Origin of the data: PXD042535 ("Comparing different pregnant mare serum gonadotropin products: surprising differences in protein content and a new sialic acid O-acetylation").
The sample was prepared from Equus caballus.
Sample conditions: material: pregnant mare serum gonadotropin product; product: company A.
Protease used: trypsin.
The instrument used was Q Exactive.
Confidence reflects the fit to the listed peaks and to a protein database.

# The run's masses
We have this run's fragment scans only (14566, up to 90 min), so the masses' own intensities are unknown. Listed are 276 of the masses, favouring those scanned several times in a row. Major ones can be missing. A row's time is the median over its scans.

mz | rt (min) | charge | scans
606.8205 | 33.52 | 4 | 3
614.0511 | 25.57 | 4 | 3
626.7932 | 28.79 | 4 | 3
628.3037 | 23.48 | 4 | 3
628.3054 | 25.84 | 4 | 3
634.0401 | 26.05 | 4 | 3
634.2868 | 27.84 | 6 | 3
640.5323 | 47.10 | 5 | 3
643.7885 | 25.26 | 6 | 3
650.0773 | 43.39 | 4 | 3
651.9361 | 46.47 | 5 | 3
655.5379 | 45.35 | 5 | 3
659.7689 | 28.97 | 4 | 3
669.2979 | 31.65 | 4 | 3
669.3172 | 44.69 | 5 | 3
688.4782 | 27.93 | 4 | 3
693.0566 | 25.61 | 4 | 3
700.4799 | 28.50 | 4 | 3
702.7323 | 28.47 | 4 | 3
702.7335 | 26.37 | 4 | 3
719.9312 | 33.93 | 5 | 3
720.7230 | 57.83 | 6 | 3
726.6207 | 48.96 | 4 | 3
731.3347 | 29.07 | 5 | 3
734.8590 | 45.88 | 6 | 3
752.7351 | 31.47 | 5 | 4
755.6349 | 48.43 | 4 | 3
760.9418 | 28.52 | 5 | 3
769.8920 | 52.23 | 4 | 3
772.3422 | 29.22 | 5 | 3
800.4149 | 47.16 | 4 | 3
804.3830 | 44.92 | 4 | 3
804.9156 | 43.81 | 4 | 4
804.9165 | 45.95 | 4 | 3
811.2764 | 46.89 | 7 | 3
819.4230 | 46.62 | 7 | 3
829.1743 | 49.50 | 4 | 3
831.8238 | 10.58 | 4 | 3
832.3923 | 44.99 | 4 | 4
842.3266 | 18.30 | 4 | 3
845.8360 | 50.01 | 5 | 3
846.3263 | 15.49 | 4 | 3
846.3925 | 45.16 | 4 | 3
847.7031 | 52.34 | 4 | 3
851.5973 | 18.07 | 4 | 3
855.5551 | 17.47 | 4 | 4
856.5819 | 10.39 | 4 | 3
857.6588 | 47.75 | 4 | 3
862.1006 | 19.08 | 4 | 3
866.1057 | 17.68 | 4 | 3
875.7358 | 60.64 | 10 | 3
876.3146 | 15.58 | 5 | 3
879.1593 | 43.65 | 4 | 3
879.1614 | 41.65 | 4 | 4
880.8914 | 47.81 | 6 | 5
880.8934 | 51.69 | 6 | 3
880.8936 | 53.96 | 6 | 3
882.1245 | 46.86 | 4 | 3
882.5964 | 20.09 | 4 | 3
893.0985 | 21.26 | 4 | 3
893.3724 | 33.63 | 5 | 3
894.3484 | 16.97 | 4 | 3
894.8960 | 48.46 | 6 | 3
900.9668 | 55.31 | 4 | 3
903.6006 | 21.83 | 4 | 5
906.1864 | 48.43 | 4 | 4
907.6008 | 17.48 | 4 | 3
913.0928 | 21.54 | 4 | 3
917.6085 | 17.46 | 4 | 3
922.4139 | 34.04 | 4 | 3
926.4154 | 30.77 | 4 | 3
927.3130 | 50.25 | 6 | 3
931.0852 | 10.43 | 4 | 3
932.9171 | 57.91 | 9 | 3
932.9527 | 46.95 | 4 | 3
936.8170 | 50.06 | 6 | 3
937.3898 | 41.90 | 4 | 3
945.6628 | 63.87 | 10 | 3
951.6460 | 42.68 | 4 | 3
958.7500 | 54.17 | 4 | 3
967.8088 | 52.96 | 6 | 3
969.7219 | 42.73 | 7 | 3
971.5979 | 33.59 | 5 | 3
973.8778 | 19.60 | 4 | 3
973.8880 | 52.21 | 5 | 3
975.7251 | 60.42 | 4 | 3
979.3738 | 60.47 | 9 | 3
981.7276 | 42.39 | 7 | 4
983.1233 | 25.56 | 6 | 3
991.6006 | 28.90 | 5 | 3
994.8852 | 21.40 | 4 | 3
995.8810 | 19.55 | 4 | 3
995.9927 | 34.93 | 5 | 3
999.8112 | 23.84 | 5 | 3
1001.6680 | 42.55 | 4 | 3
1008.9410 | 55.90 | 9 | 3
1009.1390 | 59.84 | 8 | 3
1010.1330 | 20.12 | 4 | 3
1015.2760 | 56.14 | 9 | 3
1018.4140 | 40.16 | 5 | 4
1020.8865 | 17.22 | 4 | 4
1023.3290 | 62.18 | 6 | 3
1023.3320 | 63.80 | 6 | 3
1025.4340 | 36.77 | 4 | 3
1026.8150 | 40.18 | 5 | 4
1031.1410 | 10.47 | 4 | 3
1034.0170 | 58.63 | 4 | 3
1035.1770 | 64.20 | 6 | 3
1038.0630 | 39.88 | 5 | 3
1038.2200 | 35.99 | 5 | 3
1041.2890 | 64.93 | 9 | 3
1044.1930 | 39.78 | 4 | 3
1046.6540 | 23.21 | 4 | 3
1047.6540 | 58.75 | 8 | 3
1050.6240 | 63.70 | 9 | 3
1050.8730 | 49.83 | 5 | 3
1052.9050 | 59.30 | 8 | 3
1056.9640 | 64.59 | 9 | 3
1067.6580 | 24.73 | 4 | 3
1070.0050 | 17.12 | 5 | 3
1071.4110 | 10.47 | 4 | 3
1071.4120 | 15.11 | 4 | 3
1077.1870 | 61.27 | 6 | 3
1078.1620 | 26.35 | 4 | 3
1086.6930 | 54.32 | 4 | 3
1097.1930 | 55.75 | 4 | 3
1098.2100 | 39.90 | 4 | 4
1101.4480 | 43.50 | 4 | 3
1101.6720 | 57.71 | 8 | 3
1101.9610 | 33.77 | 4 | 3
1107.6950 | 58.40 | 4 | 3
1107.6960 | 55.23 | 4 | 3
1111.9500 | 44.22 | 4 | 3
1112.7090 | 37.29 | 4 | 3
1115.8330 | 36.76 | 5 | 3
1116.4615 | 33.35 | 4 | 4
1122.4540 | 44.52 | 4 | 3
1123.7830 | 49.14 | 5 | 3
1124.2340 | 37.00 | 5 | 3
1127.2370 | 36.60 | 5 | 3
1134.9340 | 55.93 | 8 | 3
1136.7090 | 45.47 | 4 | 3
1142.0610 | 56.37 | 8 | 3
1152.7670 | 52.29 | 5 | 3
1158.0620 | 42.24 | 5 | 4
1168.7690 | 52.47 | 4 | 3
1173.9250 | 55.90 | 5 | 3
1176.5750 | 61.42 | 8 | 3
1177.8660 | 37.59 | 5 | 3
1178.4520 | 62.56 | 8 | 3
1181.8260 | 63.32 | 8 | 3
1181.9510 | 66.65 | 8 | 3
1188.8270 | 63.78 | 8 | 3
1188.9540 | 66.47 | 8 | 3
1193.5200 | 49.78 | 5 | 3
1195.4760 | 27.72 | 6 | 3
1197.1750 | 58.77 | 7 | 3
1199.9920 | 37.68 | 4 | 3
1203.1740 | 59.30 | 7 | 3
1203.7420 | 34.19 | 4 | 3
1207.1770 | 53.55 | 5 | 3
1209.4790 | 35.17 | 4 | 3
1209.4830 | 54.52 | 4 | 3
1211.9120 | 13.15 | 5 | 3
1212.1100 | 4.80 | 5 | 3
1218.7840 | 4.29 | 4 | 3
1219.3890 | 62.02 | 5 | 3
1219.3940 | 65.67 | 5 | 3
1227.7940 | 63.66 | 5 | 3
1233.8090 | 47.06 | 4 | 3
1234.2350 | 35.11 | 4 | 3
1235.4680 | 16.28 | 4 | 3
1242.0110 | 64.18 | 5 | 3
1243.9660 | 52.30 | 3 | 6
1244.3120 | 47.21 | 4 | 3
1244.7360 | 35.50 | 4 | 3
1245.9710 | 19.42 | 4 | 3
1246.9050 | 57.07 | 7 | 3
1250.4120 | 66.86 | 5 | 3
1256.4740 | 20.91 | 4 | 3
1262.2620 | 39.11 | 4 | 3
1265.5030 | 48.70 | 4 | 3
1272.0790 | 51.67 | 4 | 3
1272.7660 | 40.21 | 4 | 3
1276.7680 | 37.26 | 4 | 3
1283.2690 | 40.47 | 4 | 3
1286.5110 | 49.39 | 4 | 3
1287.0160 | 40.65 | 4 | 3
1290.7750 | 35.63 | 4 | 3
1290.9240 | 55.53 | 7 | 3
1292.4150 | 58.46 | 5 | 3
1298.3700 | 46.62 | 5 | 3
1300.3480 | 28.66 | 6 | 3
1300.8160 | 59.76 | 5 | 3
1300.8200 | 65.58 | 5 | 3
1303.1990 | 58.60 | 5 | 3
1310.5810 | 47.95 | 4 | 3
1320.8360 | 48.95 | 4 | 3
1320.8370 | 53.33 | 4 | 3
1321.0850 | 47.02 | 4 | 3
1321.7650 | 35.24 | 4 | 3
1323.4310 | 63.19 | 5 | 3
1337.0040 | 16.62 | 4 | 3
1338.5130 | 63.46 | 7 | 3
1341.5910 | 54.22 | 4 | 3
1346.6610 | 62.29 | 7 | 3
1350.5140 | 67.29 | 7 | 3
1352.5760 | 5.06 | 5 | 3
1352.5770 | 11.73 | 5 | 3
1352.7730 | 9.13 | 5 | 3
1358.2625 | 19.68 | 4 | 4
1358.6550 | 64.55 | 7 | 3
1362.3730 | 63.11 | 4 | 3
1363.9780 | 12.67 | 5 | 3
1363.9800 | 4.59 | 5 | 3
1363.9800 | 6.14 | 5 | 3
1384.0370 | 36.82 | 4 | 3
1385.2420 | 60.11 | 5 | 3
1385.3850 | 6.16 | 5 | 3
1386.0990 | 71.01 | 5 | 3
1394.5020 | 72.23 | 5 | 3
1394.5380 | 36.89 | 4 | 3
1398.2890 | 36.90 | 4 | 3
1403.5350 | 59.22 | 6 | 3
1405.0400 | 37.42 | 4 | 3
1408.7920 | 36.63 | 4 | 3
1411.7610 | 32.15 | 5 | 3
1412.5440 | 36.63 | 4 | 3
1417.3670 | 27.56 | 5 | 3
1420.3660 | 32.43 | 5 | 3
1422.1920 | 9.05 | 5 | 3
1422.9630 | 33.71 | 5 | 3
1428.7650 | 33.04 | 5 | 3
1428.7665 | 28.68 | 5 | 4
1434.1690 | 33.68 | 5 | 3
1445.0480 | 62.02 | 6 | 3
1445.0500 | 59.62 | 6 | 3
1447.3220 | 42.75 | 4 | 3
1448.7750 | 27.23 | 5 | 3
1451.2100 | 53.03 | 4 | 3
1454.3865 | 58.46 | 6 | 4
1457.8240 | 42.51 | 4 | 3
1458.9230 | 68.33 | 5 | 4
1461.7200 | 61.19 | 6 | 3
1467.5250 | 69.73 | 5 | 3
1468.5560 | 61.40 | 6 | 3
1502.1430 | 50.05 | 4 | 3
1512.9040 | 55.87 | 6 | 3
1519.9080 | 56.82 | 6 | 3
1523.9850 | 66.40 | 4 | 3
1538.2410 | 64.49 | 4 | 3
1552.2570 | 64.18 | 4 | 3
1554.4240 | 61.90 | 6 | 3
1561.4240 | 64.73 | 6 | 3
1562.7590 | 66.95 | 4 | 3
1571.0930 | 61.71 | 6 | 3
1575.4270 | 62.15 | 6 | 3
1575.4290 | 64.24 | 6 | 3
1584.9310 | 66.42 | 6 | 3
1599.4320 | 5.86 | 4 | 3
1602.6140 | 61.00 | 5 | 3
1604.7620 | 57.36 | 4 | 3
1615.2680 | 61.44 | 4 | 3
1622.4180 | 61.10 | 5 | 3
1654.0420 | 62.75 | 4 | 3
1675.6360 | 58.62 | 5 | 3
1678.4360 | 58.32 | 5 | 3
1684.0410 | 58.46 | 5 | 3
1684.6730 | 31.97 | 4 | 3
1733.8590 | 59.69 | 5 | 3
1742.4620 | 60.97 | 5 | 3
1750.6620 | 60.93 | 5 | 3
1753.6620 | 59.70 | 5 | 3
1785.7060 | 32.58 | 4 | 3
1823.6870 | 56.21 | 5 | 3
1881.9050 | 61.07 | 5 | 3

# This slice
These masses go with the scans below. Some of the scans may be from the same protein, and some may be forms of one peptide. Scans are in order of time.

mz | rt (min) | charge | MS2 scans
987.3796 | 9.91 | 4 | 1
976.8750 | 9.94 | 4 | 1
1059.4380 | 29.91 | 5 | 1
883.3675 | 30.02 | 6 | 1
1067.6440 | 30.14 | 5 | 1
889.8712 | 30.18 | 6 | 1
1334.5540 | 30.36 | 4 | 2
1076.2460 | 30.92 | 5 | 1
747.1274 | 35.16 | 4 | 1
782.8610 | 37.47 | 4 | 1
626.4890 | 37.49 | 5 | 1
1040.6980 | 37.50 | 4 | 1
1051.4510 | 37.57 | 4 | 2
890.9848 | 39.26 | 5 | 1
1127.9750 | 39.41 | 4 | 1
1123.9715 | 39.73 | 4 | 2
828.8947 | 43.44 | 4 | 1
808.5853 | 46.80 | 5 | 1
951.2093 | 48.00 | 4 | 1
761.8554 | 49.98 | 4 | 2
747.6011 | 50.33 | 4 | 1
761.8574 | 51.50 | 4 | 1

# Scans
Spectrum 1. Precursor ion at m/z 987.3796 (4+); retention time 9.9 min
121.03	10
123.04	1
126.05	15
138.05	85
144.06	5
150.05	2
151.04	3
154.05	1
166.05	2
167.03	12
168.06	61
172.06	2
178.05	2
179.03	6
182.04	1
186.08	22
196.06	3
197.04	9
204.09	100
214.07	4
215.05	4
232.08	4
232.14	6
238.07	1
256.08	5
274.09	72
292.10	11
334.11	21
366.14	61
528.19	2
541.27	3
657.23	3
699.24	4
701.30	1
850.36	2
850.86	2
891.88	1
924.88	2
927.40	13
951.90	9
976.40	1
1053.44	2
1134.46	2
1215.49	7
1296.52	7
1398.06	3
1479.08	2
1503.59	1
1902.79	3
Candidate peptides:
#1 KPC(cam)N(HexNAc5Hex4NeuAc2)ASDPEC(cam)PPDGR via the M+1 peak: fairly high, 90%
From: Pantetheinase (VNN1, F6Z129)
Fragment matches:
ox HexNAc fragment: 138.05
ox HexNAc fragment: 144.06
ox HexNAc-2H2O: 168.06
ox HexNAc-H2O: 186.08
ox HexNAc: 204.09
y2+: 232.14
ox NeuAc-H2O: 274.09
ox NeuAc: 292.10
ox HexHexNAc: 366.14
ox Hex2HexNAc: 528.19
y5+: 541.27
ox HexHexNAcNeuAc: 657.23
y6+: 701.30
Y0++: 850.36
Y0++ isotope: 850.86
y8+: 927.40
Y1++: 951.90
Y2++: 1053.44
Y3++: 1134.46
Y4++: 1215.49
y12-H2O+: 1296.52
Y1+: 1902.79

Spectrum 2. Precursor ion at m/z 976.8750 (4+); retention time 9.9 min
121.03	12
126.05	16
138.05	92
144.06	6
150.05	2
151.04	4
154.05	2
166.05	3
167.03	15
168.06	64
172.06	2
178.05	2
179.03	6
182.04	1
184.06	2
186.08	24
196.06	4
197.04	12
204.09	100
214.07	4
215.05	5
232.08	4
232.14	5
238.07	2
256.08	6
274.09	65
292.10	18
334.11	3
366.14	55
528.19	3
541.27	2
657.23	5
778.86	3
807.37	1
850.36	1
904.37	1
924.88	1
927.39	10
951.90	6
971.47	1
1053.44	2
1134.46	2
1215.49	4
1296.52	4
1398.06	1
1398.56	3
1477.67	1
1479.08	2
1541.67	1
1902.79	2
Candidate peptides:
#1 KPC(cam)N(HexNAc4Hex5NeuAc2)ASDPEC(cam)PPDGR: fairly high, 90%
From: Pantetheinase (VNN1, F6Z129)
Fragment matches:
ox HexNAc fragment: 138.05
ox HexNAc fragment: 144.06
ox HexNAc-2H2O: 168.06
ox HexNAc-H2O: 186.08
ox HexNAc: 204.09
y2+: 232.14
ox NeuAc-H2O: 274.09
ox NeuAc: 292.10
ox HexHexNAc: 366.14
ox Hex2HexNAc: 528.19
y5+: 541.27
ox HexHexNAcNeuAc: 657.23
Y0++: 850.36
y8+: 927.39
Y1++: 951.90
Y2++: 1053.44
Y3++: 1134.46
Y4++: 1215.49
y12-H2O+: 1296.52
Y1+: 1902.79

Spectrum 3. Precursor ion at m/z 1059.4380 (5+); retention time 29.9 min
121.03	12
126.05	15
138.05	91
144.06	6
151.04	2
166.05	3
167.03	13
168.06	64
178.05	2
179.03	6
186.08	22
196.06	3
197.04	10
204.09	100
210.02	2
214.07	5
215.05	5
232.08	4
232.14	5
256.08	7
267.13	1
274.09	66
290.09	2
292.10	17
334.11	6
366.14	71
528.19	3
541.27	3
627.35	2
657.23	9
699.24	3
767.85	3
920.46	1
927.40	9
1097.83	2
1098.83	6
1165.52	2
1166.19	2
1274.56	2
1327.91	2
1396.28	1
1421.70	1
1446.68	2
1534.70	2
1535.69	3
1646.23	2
Candidate peptides: none found

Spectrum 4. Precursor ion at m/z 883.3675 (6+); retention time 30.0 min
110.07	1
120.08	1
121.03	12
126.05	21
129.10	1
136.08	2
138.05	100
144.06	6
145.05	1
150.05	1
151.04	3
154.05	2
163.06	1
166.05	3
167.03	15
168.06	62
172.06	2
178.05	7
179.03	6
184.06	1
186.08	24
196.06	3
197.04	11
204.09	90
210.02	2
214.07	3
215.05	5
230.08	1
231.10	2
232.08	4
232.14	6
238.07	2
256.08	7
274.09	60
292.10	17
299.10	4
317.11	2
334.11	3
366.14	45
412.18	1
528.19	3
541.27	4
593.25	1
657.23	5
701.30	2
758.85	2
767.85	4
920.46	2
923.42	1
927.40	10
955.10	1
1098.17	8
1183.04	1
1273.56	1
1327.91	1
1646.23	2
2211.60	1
Candidate peptides:
#1 DNSIYVVANIGDKKPC(cam)N(HexNAc4Hex5NeuAc2)ASDPEC(cam)PPDGR via the M+2 peak: fairly high, 90%
From: Pantetheinase (VNN1, F6Z129)
Fragment matches:
Y immonium: 136.08
ox HexNAc fragment: 138.05
ox HexNAc fragment: 144.06
ox HexNAc-2H2O: 168.06
ox HexNAc-H2O: 186.08
ox HexNAc: 204.09
b2+: 230.08
y2+: 232.14
ox NeuAc-H2O: 274.09
ox NeuAc: 292.10
b3-H2O+: 299.10
b3+: 317.11
ox HexHexNAc: 366.14
b4-H2O+: 412.18
ox Hex2HexNAc: 528.19
y5+: 541.27
b5+: 593.25
ox HexHexNAcNeuAc: 657.23
y6+: 701.30
y8+: 927.40
Y4+++: 1273.56
Y1++: 1646.23

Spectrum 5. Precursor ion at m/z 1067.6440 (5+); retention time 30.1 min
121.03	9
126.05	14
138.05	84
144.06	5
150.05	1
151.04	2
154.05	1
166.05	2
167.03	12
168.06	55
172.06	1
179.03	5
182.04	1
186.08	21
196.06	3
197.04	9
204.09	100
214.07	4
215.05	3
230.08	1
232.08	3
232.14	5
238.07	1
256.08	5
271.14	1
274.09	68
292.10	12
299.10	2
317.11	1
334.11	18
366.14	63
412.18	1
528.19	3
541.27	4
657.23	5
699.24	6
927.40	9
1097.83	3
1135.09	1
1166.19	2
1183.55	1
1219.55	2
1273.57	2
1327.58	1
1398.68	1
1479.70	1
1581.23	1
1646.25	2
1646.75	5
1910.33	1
Candidate peptides: unassigned

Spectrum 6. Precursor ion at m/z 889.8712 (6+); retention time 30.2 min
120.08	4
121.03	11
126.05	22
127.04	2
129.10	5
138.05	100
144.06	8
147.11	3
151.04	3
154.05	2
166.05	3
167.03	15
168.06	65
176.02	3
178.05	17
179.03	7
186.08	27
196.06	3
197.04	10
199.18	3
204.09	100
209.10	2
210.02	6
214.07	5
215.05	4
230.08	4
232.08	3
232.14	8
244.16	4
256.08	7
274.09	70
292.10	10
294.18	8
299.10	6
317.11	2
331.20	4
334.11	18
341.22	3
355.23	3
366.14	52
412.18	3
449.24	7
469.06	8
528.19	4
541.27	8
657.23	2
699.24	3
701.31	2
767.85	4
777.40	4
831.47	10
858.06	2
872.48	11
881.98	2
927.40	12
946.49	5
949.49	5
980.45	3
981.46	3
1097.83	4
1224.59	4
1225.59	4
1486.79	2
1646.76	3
Candidate peptides: none found

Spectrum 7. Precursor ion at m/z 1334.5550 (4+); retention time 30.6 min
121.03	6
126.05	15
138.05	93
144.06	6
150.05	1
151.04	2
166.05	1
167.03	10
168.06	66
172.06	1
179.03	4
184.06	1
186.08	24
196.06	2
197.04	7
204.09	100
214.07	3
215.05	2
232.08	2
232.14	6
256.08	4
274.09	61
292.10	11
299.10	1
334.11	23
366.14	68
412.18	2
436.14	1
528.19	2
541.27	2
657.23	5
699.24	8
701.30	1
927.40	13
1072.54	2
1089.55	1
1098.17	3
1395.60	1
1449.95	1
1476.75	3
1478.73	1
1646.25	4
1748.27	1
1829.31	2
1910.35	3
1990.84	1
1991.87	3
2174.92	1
Candidate peptides: unidentified

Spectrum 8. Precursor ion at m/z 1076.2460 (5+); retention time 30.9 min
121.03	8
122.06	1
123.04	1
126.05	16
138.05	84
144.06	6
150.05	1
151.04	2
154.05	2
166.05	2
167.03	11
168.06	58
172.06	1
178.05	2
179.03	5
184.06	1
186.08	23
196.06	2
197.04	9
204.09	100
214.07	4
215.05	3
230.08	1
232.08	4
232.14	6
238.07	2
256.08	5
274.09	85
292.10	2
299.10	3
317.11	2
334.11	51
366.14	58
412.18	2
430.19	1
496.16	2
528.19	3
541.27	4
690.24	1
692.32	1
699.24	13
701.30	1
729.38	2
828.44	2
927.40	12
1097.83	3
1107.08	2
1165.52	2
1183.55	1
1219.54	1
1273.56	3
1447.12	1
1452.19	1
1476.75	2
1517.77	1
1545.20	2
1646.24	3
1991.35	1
Candidate peptides:
#1 DNSIYVVANIGDKKPC(cam)NASDPEC(cam)PPDGR, glycosylated (about 2288 Da of glycan, composition uncertain), taking the precursor as the M+1 isotope peak: fairly high, 90%
From: Pantetheinase (VNN1, F6Z129)
Fragment matches:
ox HexNAc fragment: 138.05
ox HexNAc fragment: 144.06
ox HexNAc-2H2O: 168.06
ox HexNAc-H2O: 186.08
ox HexNAc: 204.09
b2+: 230.08
y2+: 232.14
ox NeuAc-H2O: 274.09
ox NeuAc: 292.10
b3-H2O+: 299.10
b3+: 317.11
ox HexHexNAc: 366.14
b4-H2O+: 412.18
b4+: 430.19
ox Hex2HexNAc: 528.19
y5+: 541.27
b6+: 692.32
y6+: 701.30
y8+: 927.40
Y1+++: 1097.83
Y2+++: 1165.52
Y3+++: 1219.54
Y4+++: 1273.56
Y1++: 1646.24

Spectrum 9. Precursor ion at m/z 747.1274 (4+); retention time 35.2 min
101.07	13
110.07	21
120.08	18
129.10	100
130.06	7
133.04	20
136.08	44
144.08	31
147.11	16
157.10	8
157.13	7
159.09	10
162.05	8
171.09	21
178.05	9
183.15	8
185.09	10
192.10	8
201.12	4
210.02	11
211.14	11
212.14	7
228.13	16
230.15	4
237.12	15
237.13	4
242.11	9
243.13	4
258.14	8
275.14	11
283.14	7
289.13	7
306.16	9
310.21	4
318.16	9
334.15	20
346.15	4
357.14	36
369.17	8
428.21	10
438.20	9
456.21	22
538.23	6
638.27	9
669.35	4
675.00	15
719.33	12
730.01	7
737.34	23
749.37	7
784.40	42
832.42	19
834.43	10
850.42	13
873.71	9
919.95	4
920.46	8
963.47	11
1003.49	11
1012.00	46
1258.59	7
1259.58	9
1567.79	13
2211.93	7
Candidate peptides:
#1 YTASSQVLLPSGDVPLVC(cam)TVNHSNGNKK: fairly high, 90%
From: Ig mu chain C region (IGHM, A0A3Q2H908)
Fragment matches:
Q immonium: 101.07
H immonium: 110.07
y1-H2O+: 129.10
C(cam) immonium: 133.04
Y immonium: 136.08
y1+: 147.11
a2+: 237.12
int(PSG): 242.11
int(VPL): 310.21
int(PSGD): 357.14
int(GDVP): 369.17
int(PSGDV): 456.21
b6+: 638.27
y19+++: 675.00
b7-H2O+: 719.33
b7+: 737.34
y7+: 784.40
b8-H2O+: 832.42
b8+: 850.42
y17++: 919.95
y17++ isotope: 920.46
y18++: 963.47
y19-NH3++: 1003.49
y19++: 1012.00
y11+: 1258.59
y11+ isotope: 1259.58
y14+: 1567.79

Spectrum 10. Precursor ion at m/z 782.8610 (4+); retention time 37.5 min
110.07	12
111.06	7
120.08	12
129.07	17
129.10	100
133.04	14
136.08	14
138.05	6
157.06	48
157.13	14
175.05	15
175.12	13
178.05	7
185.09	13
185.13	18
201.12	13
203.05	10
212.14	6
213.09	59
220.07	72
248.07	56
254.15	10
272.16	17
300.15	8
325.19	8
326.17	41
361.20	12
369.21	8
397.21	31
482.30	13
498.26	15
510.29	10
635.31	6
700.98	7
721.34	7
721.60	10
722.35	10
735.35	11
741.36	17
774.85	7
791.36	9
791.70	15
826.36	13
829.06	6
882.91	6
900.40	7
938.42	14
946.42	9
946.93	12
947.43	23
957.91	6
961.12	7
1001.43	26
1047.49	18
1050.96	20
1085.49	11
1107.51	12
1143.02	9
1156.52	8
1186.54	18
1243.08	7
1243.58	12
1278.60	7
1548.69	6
Candidate peptides:
#1 C(cam)SPDLALSALVSDNHGATYAFSESHHWR: high, 99%
From: Hemopexin (HPX, F6X1I8)
Fragment matches:
H immonium: 110.07
F immonium: 120.08
int(GA): 129.07
a1+: 133.04
Y immonium: 136.08
int(LA-CO): 157.13
y1+: 175.12
int(SP): 185.09
int(LA): 185.13
int(LS): 201.12
int(PD): 213.09
a2+: 220.07
b2+: 248.07
int(ALS-H2O): 254.15
int(ALS): 272.16
int(DLA): 300.15
int(PDL): 326.17
y2+: 361.20
int(PDLA): 397.21
y3+: 498.26
int(PDLAL): 510.29
y4+: 635.31
y18+++: 700.98
y5+: 722.35
y13++: 774.85
y21+++: 791.36
y21+++ isotope: 791.70
y22+++: 829.06
y15++: 900.40
y7+: 938.42
y16++: 957.91
y26+++: 961.12
y17++: 1001.43
y18++: 1050.96
y8+: 1085.49
y19++: 1107.51
y20++: 1143.02
y9+: 1156.52
y21++: 1186.54
y22++: 1243.08
y22++ isotope: 1243.58
y23++: 1278.60
y13+: 1548.69

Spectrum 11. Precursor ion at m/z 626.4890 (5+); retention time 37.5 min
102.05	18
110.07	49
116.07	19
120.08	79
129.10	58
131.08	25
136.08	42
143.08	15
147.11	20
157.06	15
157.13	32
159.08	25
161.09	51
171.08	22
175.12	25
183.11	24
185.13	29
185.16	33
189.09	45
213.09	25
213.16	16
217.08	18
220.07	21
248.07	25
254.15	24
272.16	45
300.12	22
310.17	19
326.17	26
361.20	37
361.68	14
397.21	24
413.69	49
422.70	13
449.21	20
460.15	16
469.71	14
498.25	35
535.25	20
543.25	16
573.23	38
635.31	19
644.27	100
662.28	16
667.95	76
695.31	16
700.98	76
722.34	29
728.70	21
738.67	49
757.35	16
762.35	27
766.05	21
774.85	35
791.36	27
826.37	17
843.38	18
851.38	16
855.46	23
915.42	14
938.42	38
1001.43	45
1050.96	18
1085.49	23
Same neutral mass as scan 10, in a different charge state and at about the same time. The peaks in common include that scan's y5+, y7+, y8+, y13++, y17++, y18++, y18+++ and y21+++.
Candidate peptides:
#1 C(cam)SPDLALSALVSDNHGATYAFSESHHWR: high, 99%
From: Hemopexin (HPX, F6X1I8)
Fragment matches:
E immonium: 102.05
H immonium: 110.07
F immonium: 120.08
int(SA-CO): 131.08
Y immonium: 136.08
int(LA-CO): 157.13
int(SA): 159.08
y1+: 175.12
int(LA): 185.13
int(LV-CO): 185.16
int(SE-CO): 189.09
int(PD): 213.09
int(LV): 213.16
int(SE): 217.08
a2+: 220.07
b2+: 248.07
int(ALS-H2O): 254.15
int(ALS): 272.16
int(SPD): 300.12
int(PDL): 326.17
y2+: 361.20
y5++: 361.68
int(PDLA): 397.21
b4+: 460.15
y7++: 469.71
y3+: 498.25
y8++: 543.25
b5+: 573.23
y4+: 635.31
b6+: 644.27
y17+++: 667.95
y18+++: 700.98
y5+: 722.34
y19+++: 738.67
b7+: 757.35
y20+++: 762.35
y13++: 774.85
y21+++: 791.36
b8-H2O+: 826.37
y14++: 843.38
y6+: 851.38
b9+: 915.42
y7+: 938.42
y17++: 1001.43
y18++: 1050.96
y8+: 1085.49

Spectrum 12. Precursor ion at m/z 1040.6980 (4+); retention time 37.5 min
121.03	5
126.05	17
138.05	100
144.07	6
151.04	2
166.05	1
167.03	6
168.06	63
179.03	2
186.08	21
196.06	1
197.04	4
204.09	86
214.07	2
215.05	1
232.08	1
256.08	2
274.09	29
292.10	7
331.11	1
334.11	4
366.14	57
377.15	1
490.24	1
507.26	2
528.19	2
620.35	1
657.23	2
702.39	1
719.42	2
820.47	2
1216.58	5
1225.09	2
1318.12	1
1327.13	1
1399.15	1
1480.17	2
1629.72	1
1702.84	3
Candidate peptides: no reliable match

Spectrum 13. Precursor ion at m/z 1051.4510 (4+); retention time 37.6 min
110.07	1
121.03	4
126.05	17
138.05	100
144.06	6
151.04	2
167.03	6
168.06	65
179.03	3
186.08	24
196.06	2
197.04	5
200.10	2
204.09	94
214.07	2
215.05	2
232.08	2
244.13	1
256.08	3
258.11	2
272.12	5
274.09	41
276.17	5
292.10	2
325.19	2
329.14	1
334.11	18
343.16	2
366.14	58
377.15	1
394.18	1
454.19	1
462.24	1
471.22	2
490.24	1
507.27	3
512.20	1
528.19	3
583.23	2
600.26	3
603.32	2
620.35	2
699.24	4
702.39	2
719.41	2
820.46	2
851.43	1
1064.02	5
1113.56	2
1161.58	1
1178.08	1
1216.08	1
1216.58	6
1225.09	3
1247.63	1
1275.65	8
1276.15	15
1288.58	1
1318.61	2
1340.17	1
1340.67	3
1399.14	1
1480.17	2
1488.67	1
Candidate peptides:
#1 QGAHIIVTPEDGVYGWNFSR, glycosylated (about 1956 Da of glycan, composition uncertain), taking the precursor as the M+1 isotope peak: fairly high, 90%
From: Pantetheinase (VNN1, F6Z129)
Fragment matches:
H immonium: 110.07
ox HexNAc fragment: 138.05
ox HexNAc fragment: 144.06
ox HexNAc-2H2O: 168.06
ox HexNAc-H2O: 186.08
ox HexNAc: 204.09
int(DGV): 272.12
ox HexHexNAc: 366.14
b4-NH3+: 377.15
b4+: 394.18
b5-NH3+: 490.24
b5+: 507.27
ox HexHexNAcFuc: 512.20
ox Hex2HexNAc: 528.19
b6-NH3+: 603.32
b6+: 620.35
b7-NH3+: 702.39
b7+: 719.41
b8+: 820.46
b11+: 1161.58
Y1++: 1225.09
Y4++: 1488.67

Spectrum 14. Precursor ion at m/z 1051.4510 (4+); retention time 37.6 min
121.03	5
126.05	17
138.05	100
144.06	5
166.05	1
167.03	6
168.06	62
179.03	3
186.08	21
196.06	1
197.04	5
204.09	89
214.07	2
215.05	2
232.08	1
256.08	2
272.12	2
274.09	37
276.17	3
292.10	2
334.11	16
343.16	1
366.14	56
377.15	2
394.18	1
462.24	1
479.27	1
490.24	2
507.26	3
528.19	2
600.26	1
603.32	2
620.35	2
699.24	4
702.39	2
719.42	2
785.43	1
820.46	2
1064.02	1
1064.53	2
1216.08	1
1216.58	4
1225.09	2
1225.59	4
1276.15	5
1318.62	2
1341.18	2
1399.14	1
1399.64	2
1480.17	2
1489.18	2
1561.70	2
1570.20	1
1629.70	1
Candidate peptides: unidentified

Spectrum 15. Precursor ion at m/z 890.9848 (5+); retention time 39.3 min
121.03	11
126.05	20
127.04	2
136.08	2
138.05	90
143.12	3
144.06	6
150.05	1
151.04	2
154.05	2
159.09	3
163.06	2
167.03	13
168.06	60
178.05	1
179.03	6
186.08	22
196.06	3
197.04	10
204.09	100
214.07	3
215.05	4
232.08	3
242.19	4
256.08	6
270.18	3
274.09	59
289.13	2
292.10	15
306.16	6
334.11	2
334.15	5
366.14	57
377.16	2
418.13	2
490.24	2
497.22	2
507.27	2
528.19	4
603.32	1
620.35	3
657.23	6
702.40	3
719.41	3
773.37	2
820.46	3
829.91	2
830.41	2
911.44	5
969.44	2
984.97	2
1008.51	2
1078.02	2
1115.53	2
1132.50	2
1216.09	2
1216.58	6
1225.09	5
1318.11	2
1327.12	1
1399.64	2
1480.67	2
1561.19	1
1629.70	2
Candidate peptides: no peptide assigned

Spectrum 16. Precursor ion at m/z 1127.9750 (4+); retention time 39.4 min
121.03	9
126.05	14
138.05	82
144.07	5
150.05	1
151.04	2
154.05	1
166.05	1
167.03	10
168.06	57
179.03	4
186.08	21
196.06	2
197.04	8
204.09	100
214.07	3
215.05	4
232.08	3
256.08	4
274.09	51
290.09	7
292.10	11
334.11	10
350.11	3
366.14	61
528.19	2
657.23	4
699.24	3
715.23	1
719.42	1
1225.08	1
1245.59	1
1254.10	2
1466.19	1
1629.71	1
Candidate peptides: unassigned

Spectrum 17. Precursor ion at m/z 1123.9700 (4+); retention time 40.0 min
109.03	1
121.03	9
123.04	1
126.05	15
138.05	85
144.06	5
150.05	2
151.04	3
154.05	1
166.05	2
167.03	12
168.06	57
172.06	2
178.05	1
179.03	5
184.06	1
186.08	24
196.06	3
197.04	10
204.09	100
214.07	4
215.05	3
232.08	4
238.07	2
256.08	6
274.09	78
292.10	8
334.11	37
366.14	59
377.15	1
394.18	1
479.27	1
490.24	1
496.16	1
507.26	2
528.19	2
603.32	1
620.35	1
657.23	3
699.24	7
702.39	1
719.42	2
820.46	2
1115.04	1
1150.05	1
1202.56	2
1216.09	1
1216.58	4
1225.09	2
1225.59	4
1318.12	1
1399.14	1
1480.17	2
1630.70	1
Candidate peptides: no reliable match

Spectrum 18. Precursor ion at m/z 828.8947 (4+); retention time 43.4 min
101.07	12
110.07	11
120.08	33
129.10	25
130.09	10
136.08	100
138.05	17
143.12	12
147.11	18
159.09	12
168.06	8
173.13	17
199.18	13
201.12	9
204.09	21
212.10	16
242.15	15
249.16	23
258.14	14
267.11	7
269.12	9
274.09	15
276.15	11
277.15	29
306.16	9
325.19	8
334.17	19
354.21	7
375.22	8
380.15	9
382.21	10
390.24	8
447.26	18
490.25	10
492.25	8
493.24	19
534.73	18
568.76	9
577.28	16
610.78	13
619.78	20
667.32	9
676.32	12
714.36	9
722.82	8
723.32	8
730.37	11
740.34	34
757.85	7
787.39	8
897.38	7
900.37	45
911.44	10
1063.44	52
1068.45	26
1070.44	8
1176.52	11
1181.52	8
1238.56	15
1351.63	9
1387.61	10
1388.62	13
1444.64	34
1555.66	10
Candidate peptides:
#1 SLGPHSC(cam)SANGLGLYLIQGPNLYC(cam)YSDVEK: high, 99%
From: Hemopexin (HPX, F6X1I8)
Fragment matches:
Q immonium: 101.07
H immonium: 110.07
y1-H2O+: 129.10
y1-NH3+: 130.09
Y immonium: 136.08
y1+: 147.11
a2+: 173.13
b2+: 201.12
int(PN): 212.10
int(IQ): 242.15
int(LY-CO): 249.16
b3+: 258.14
int(GPN): 269.12
y2+: 276.15
int(LY): 277.15
int(PNL): 325.19
int(GLY): 334.17
y3+: 375.22
int(GPNL): 382.21
int(LYL): 390.24
int(LGLY): 447.26
y4+: 490.25
b5+: 492.25
b11++: 534.73
y5+: 577.28
b13-H2O++: 610.78
b13++: 619.78
b14-H2O++: 667.32
b14++: 676.32
y12++: 722.82
y6-NH3+: 723.32
y6+: 740.34
b15++: 757.85
b9+: 897.38
y7+: 900.37
y8+: 1063.44
b11+: 1068.45
y9+: 1176.52
b12+: 1181.52
b13+: 1238.56
b14+: 1351.63
y11+: 1387.61
y11+ isotope: 1388.62
y12+: 1444.64
y13-NH3+: 1555.66

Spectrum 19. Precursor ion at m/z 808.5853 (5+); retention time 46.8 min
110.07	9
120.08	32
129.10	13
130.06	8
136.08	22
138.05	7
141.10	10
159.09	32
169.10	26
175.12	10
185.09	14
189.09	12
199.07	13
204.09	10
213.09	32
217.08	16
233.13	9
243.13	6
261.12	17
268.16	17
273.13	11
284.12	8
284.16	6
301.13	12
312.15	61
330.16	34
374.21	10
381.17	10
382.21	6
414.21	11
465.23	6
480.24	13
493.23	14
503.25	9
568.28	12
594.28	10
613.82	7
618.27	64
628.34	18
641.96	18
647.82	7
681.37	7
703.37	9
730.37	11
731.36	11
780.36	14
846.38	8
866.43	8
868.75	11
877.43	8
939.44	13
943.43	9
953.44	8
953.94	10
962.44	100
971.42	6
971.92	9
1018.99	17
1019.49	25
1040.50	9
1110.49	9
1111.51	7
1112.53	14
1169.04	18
Candidate peptides:
#1 DTLYPYLEDIPDPAVNWIPC(cam)NNPDRFGHTPVQER: fairly high, 90%
From: Pantetheinase (VNN1, F6Z129)
Fragment matches:
H immonium: 110.07
F immonium: 120.08
Y immonium: 136.08
int(PA-CO): 141.10
W immonium: 159.09
int(PA): 169.10
y1+: 175.12
int(PD-CO): 185.09
a2+: 189.09
b2-H2O+: 199.07
int(PD): 213.09
b2+: 217.08
int(YP-CO): 233.13
int(LE): 243.13
int(YP): 261.12
int(PAV): 268.16
int(NW-CO): 273.13
int(DPA): 284.12
int(NW): 301.13
b3-H2O+: 312.15
b3+: 330.16
int(LYP): 374.21
int(PDPA): 381.17
int(PAVN): 382.21
y3-H2O+: 414.21
a4+: 465.23
y12+++: 480.24
b4+: 493.23
int(PYLE): 503.25
int(PAVNW): 568.28
int(PDPAVN): 594.28
y10++: 613.82
int(PYLED): 618.27
y5+: 628.34
y16+++: 641.96
int(PAVNWI): 681.37
int(PYLEDI): 731.36
b7+: 866.43
y22+++: 868.75
y24+++: 939.44
y16-H2O++: 953.44
y16-H2O++ isotope: 953.94
y16++: 962.44
y17++: 1018.99
y17++ isotope: 1019.49
b9+: 1110.49
y19++: 1169.04

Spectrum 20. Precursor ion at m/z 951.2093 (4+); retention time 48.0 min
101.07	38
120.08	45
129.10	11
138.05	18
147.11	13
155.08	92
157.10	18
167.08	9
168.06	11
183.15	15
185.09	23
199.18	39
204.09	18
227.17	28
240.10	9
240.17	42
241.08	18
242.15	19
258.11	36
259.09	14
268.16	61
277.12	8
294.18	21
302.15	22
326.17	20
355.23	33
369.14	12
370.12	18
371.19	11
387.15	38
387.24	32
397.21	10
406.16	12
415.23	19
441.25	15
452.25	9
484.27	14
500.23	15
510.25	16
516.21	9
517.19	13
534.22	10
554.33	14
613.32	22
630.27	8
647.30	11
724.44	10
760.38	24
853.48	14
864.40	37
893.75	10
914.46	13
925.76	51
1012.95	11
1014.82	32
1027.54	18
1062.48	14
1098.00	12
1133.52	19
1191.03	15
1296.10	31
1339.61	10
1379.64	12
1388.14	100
Candidate peptides:
#1 LLQEEFPGIPSPLDAAVEC(cam)HRGEC(cam)QDEGILFFK: high, 99%
From: Hemopexin (HPX, F6X1I8)
Fragment matches:
Q immonium: 101.07
F immonium: 120.08
y1-H2O+: 129.10
y1+: 147.11
int(PG): 155.08
int(PS-CO): 157.10
int(PS-H2O): 167.08
int(PS): 185.09
a2+: 199.18
b2+: 227.17
int(QE-H2O): 240.10
int(EE-H2O): 241.08
int(LQ): 242.15
int(QE): 258.11
int(EE): 259.09
int(PGI): 268.16
int(EF): 277.12
y2+: 294.18
int(FPG): 302.15
int(PLD): 326.17
b3+: 355.23
int(QEE-H2O): 369.14
int(LQE): 371.19
int(QEE): 387.15
int(PLDA): 397.21
int(EEF): 406.16
int(FPGI): 415.23
y3+: 441.25
int(PGIPS): 452.25
b4+: 484.27
int(LQEE): 500.23
int(PSPLD): 510.25
int(QEEF): 534.22
y4+: 554.33
b5+: 613.32
y6+: 724.44
b6+: 760.38
y7+: 853.48
y22+++: 864.40
b8+: 914.46
y24+++: 925.76
y16++: 1012.95
y27+++: 1014.82
b9+: 1027.54
y17++: 1062.48
y18++: 1098.00
y19++: 1133.52
y20++: 1191.03
y22++: 1296.10
y23++: 1339.61
y24-NH3++: 1379.64
y24++: 1388.14

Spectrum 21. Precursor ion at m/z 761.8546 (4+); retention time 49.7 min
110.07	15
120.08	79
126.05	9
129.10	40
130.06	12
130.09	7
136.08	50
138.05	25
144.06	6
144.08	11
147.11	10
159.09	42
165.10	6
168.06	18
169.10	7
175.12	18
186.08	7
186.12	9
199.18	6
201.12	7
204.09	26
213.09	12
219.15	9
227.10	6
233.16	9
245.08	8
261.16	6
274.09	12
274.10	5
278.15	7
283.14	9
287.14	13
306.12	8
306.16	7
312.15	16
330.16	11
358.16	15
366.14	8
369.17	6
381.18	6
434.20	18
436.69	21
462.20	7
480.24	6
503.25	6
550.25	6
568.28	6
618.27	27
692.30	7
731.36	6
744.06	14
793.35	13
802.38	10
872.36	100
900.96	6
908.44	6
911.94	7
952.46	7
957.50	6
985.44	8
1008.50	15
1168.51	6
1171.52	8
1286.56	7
Candidate peptides: unassigned

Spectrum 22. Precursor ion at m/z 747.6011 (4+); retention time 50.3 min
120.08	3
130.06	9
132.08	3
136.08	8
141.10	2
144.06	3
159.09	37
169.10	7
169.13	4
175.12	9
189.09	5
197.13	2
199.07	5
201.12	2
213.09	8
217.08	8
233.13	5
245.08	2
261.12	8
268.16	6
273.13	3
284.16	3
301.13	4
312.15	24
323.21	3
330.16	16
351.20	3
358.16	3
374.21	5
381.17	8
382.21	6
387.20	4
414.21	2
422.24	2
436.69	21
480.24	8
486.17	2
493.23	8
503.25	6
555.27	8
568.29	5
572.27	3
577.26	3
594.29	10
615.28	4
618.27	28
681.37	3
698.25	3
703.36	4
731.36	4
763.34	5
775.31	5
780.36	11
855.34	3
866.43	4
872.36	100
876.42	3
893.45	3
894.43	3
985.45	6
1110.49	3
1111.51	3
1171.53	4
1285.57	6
Against scan 19, this peptide measures about 1051.51 Da lighter. The peaks in common include scan 19's b2+, b3+, b4+, b7+, b9+ and y1+. Moved by the same mass, divided by the ion's charge: that scan's y16++ to 436.69 (y7++ here).
Candidate peptides:
#1 DTLYPYLEDIPDPAVNWIPC(cam)NNPDR: high, 99%
From: Pantetheinase (VNN1, F6Z129)
Fragment matches:
Y immonium: 136.08
int(PA-CO): 141.10
W immonium: 159.09
int(PA): 169.10
y1+: 175.12
a2+: 189.09
b2-H2O+: 199.07
int(PD): 213.09
b2+: 217.08
int(YP-CO): 233.13
int(ED): 245.08
int(YP): 261.12
int(PAV): 268.16
int(NW-CO): 273.13
int(NW): 301.13
b3-H2O+: 312.15
b3+: 330.16
int(LED): 358.16
int(LYP): 374.21
int(PDPA): 381.17
int(PAVN): 382.21
y3+: 387.20
int(NWI): 414.21
y7++: 436.69
int(PDPAV): 480.24
int(PC(cam)NN): 486.17
b4+: 493.23
int(PYLE): 503.25
int(PAVNW): 568.29
b5-H2O+: 572.27
y9-H2O++: 577.26
int(PDPAVN): 594.29
y5+: 615.28
int(PYLED): 618.27
int(PAVNWI): 681.37
int(PC(cam)NNPD): 698.25
int(PYLEDI): 731.36
y6+: 775.31
y7-NH3+: 855.34
b7+: 866.43
y7+: 872.36
y8+: 985.45
b9+: 1110.49
y9+: 1171.53
y10+: 1285.57

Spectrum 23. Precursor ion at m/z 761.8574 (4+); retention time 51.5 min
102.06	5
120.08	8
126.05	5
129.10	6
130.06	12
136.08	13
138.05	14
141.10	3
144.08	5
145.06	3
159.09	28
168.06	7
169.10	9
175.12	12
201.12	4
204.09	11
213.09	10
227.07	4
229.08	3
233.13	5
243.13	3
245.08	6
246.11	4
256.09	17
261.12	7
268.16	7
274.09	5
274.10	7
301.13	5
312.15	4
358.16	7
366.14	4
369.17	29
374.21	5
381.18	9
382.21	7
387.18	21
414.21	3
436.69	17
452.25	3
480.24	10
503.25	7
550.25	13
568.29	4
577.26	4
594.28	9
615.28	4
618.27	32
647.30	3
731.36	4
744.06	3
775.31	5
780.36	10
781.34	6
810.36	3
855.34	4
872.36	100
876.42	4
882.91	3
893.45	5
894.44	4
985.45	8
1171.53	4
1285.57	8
Relative to scan 22, this peptide measures about 57.03 Da heavier. Recurring here: that scan's y1+, y5+, y6+, y7+, y7++, y8+, y9+ and y10+. Shifted by that mass: scan 22's b2+ to 274.10, b3+ to 387.18, b4+ to 550.25.
Candidate peptides:
#1 (cam)-DTLYPYLEDIPDPAVNWIPC(cam)NNPDR: medium, 70%
From: Pantetheinase (VNN1, F6Z129), if the peptide is right
Fragment matches:
E immonium: 102.06
Y immonium: 136.08
int(PA-CO): 141.10
a1+: 145.06
W immonium: 159.09
int(PA): 169.10
y1+: 175.12
int(PD): 213.09
int(ED-H2O): 227.07
int(YP-CO): 233.13
int(LE): 243.13
int(ED): 245.08
a2+: 246.11
b2-H2O+: 256.09
int(YP): 261.12
int(PAV): 268.16
b2+: 274.10
int(NW): 301.13
int(LED): 358.16
b3-H2O+: 369.17
int(LYP): 374.21
int(PDPA): 381.18
int(PAVN): 382.21
b3+: 387.18
int(NWI): 414.21
y7++: 436.69
int(PDPAV): 480.24
int(PYLE): 503.25
b4+: 550.25
int(PAVNW): 568.29
y9-H2O++: 577.26
int(PDPAVN): 594.28
y5+: 615.28
int(PYLED): 618.27
b5+: 647.30
int(PYLEDI): 731.36
y6+: 775.31
b6+: 810.36
y7-NH3+: 855.34
y7+: 872.36
y15++: 882.91
y8+: 985.45
y9+: 1171.53
y10+: 1285.57

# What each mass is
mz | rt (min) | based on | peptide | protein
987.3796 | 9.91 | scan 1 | KPC(cam)N(HexNAc5Hex4NeuAc2)ASDPEC(cam)PPDGR via the M+1 peak | VNN1
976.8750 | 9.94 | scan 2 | KPC(cam)N(HexNAc4Hex5NeuAc2)ASDPEC(cam)PPDGR | VNN1
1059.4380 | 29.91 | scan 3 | not assigned | -
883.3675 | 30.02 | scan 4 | DNSIYVVANIGDKKPC(cam)N(HexNAc4Hex5NeuAc2)ASDPEC(cam)PPDGR via the M+2 peak | VNN1
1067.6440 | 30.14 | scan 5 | not assigned | -
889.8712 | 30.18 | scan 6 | not assigned | -
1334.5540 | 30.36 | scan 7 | not assigned | -
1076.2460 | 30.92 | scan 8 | DNSIYVVANIGDKKPC(cam)NASDPEC(cam)PPDGR, glycosylated (about 2288 Da of glycan, composition uncertain), taking the precursor as the M+1 isotope peak | VNN1
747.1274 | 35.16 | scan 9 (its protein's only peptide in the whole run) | YTASSQVLLPSGDVPLVC(cam)TVNHSNGNKK | IGHM (rests on one peptide)
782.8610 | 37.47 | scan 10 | C(cam)SPDLALSALVSDNHGATYAFSESHHWR | HPX
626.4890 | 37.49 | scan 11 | C(cam)SPDLALSALVSDNHGATYAFSESHHWR | HPX
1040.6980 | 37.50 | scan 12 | not assigned | -
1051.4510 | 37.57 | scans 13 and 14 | QGAHIIVTPEDGVYGWNFSR plus an N-glycan near 1956 Da; its composition is open, taking the precursor as the M+1 isotope peak | VNN1
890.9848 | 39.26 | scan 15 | not assigned | -
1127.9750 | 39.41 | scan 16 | not assigned | -
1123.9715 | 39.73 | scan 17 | not assigned | -
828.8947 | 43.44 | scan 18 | SLGPHSC(cam)SANGLGLYLIQGPNLYC(cam)YSDVEK | HPX
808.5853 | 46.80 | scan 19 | DTLYPYLEDIPDPAVNWIPC(cam)NNPDRFGHTPVQER | VNN1
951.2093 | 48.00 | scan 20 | LLQEEFPGIPSPLDAAVEC(cam)HRGEC(cam)QDEGILFFK | HPX
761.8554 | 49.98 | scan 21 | not assigned | -
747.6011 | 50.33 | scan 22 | DTLYPYLEDIPDPAVNWIPC(cam)NNPDR | VNN1
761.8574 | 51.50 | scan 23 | (cam)-DTLYPYLEDIPDPAVNWIPC(cam)NNPDR (uncertain) | VNN1, if the peptide is right

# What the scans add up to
- Scans 1, 2, 4, 8, 13, 19 and 22: 5 peptides of Pantetheinase (VNN1, F6Z129). These scans cover residues 71-124 and 131-158 of its 516 residues. Scan 23 may belong here too.
- Scans 10, 11, 18 and 20: 3 peptides of Hemopexin (HPX, F6X1I8). These scans cover residues 133-165, 257-284 and 412-441 of its 462 residues.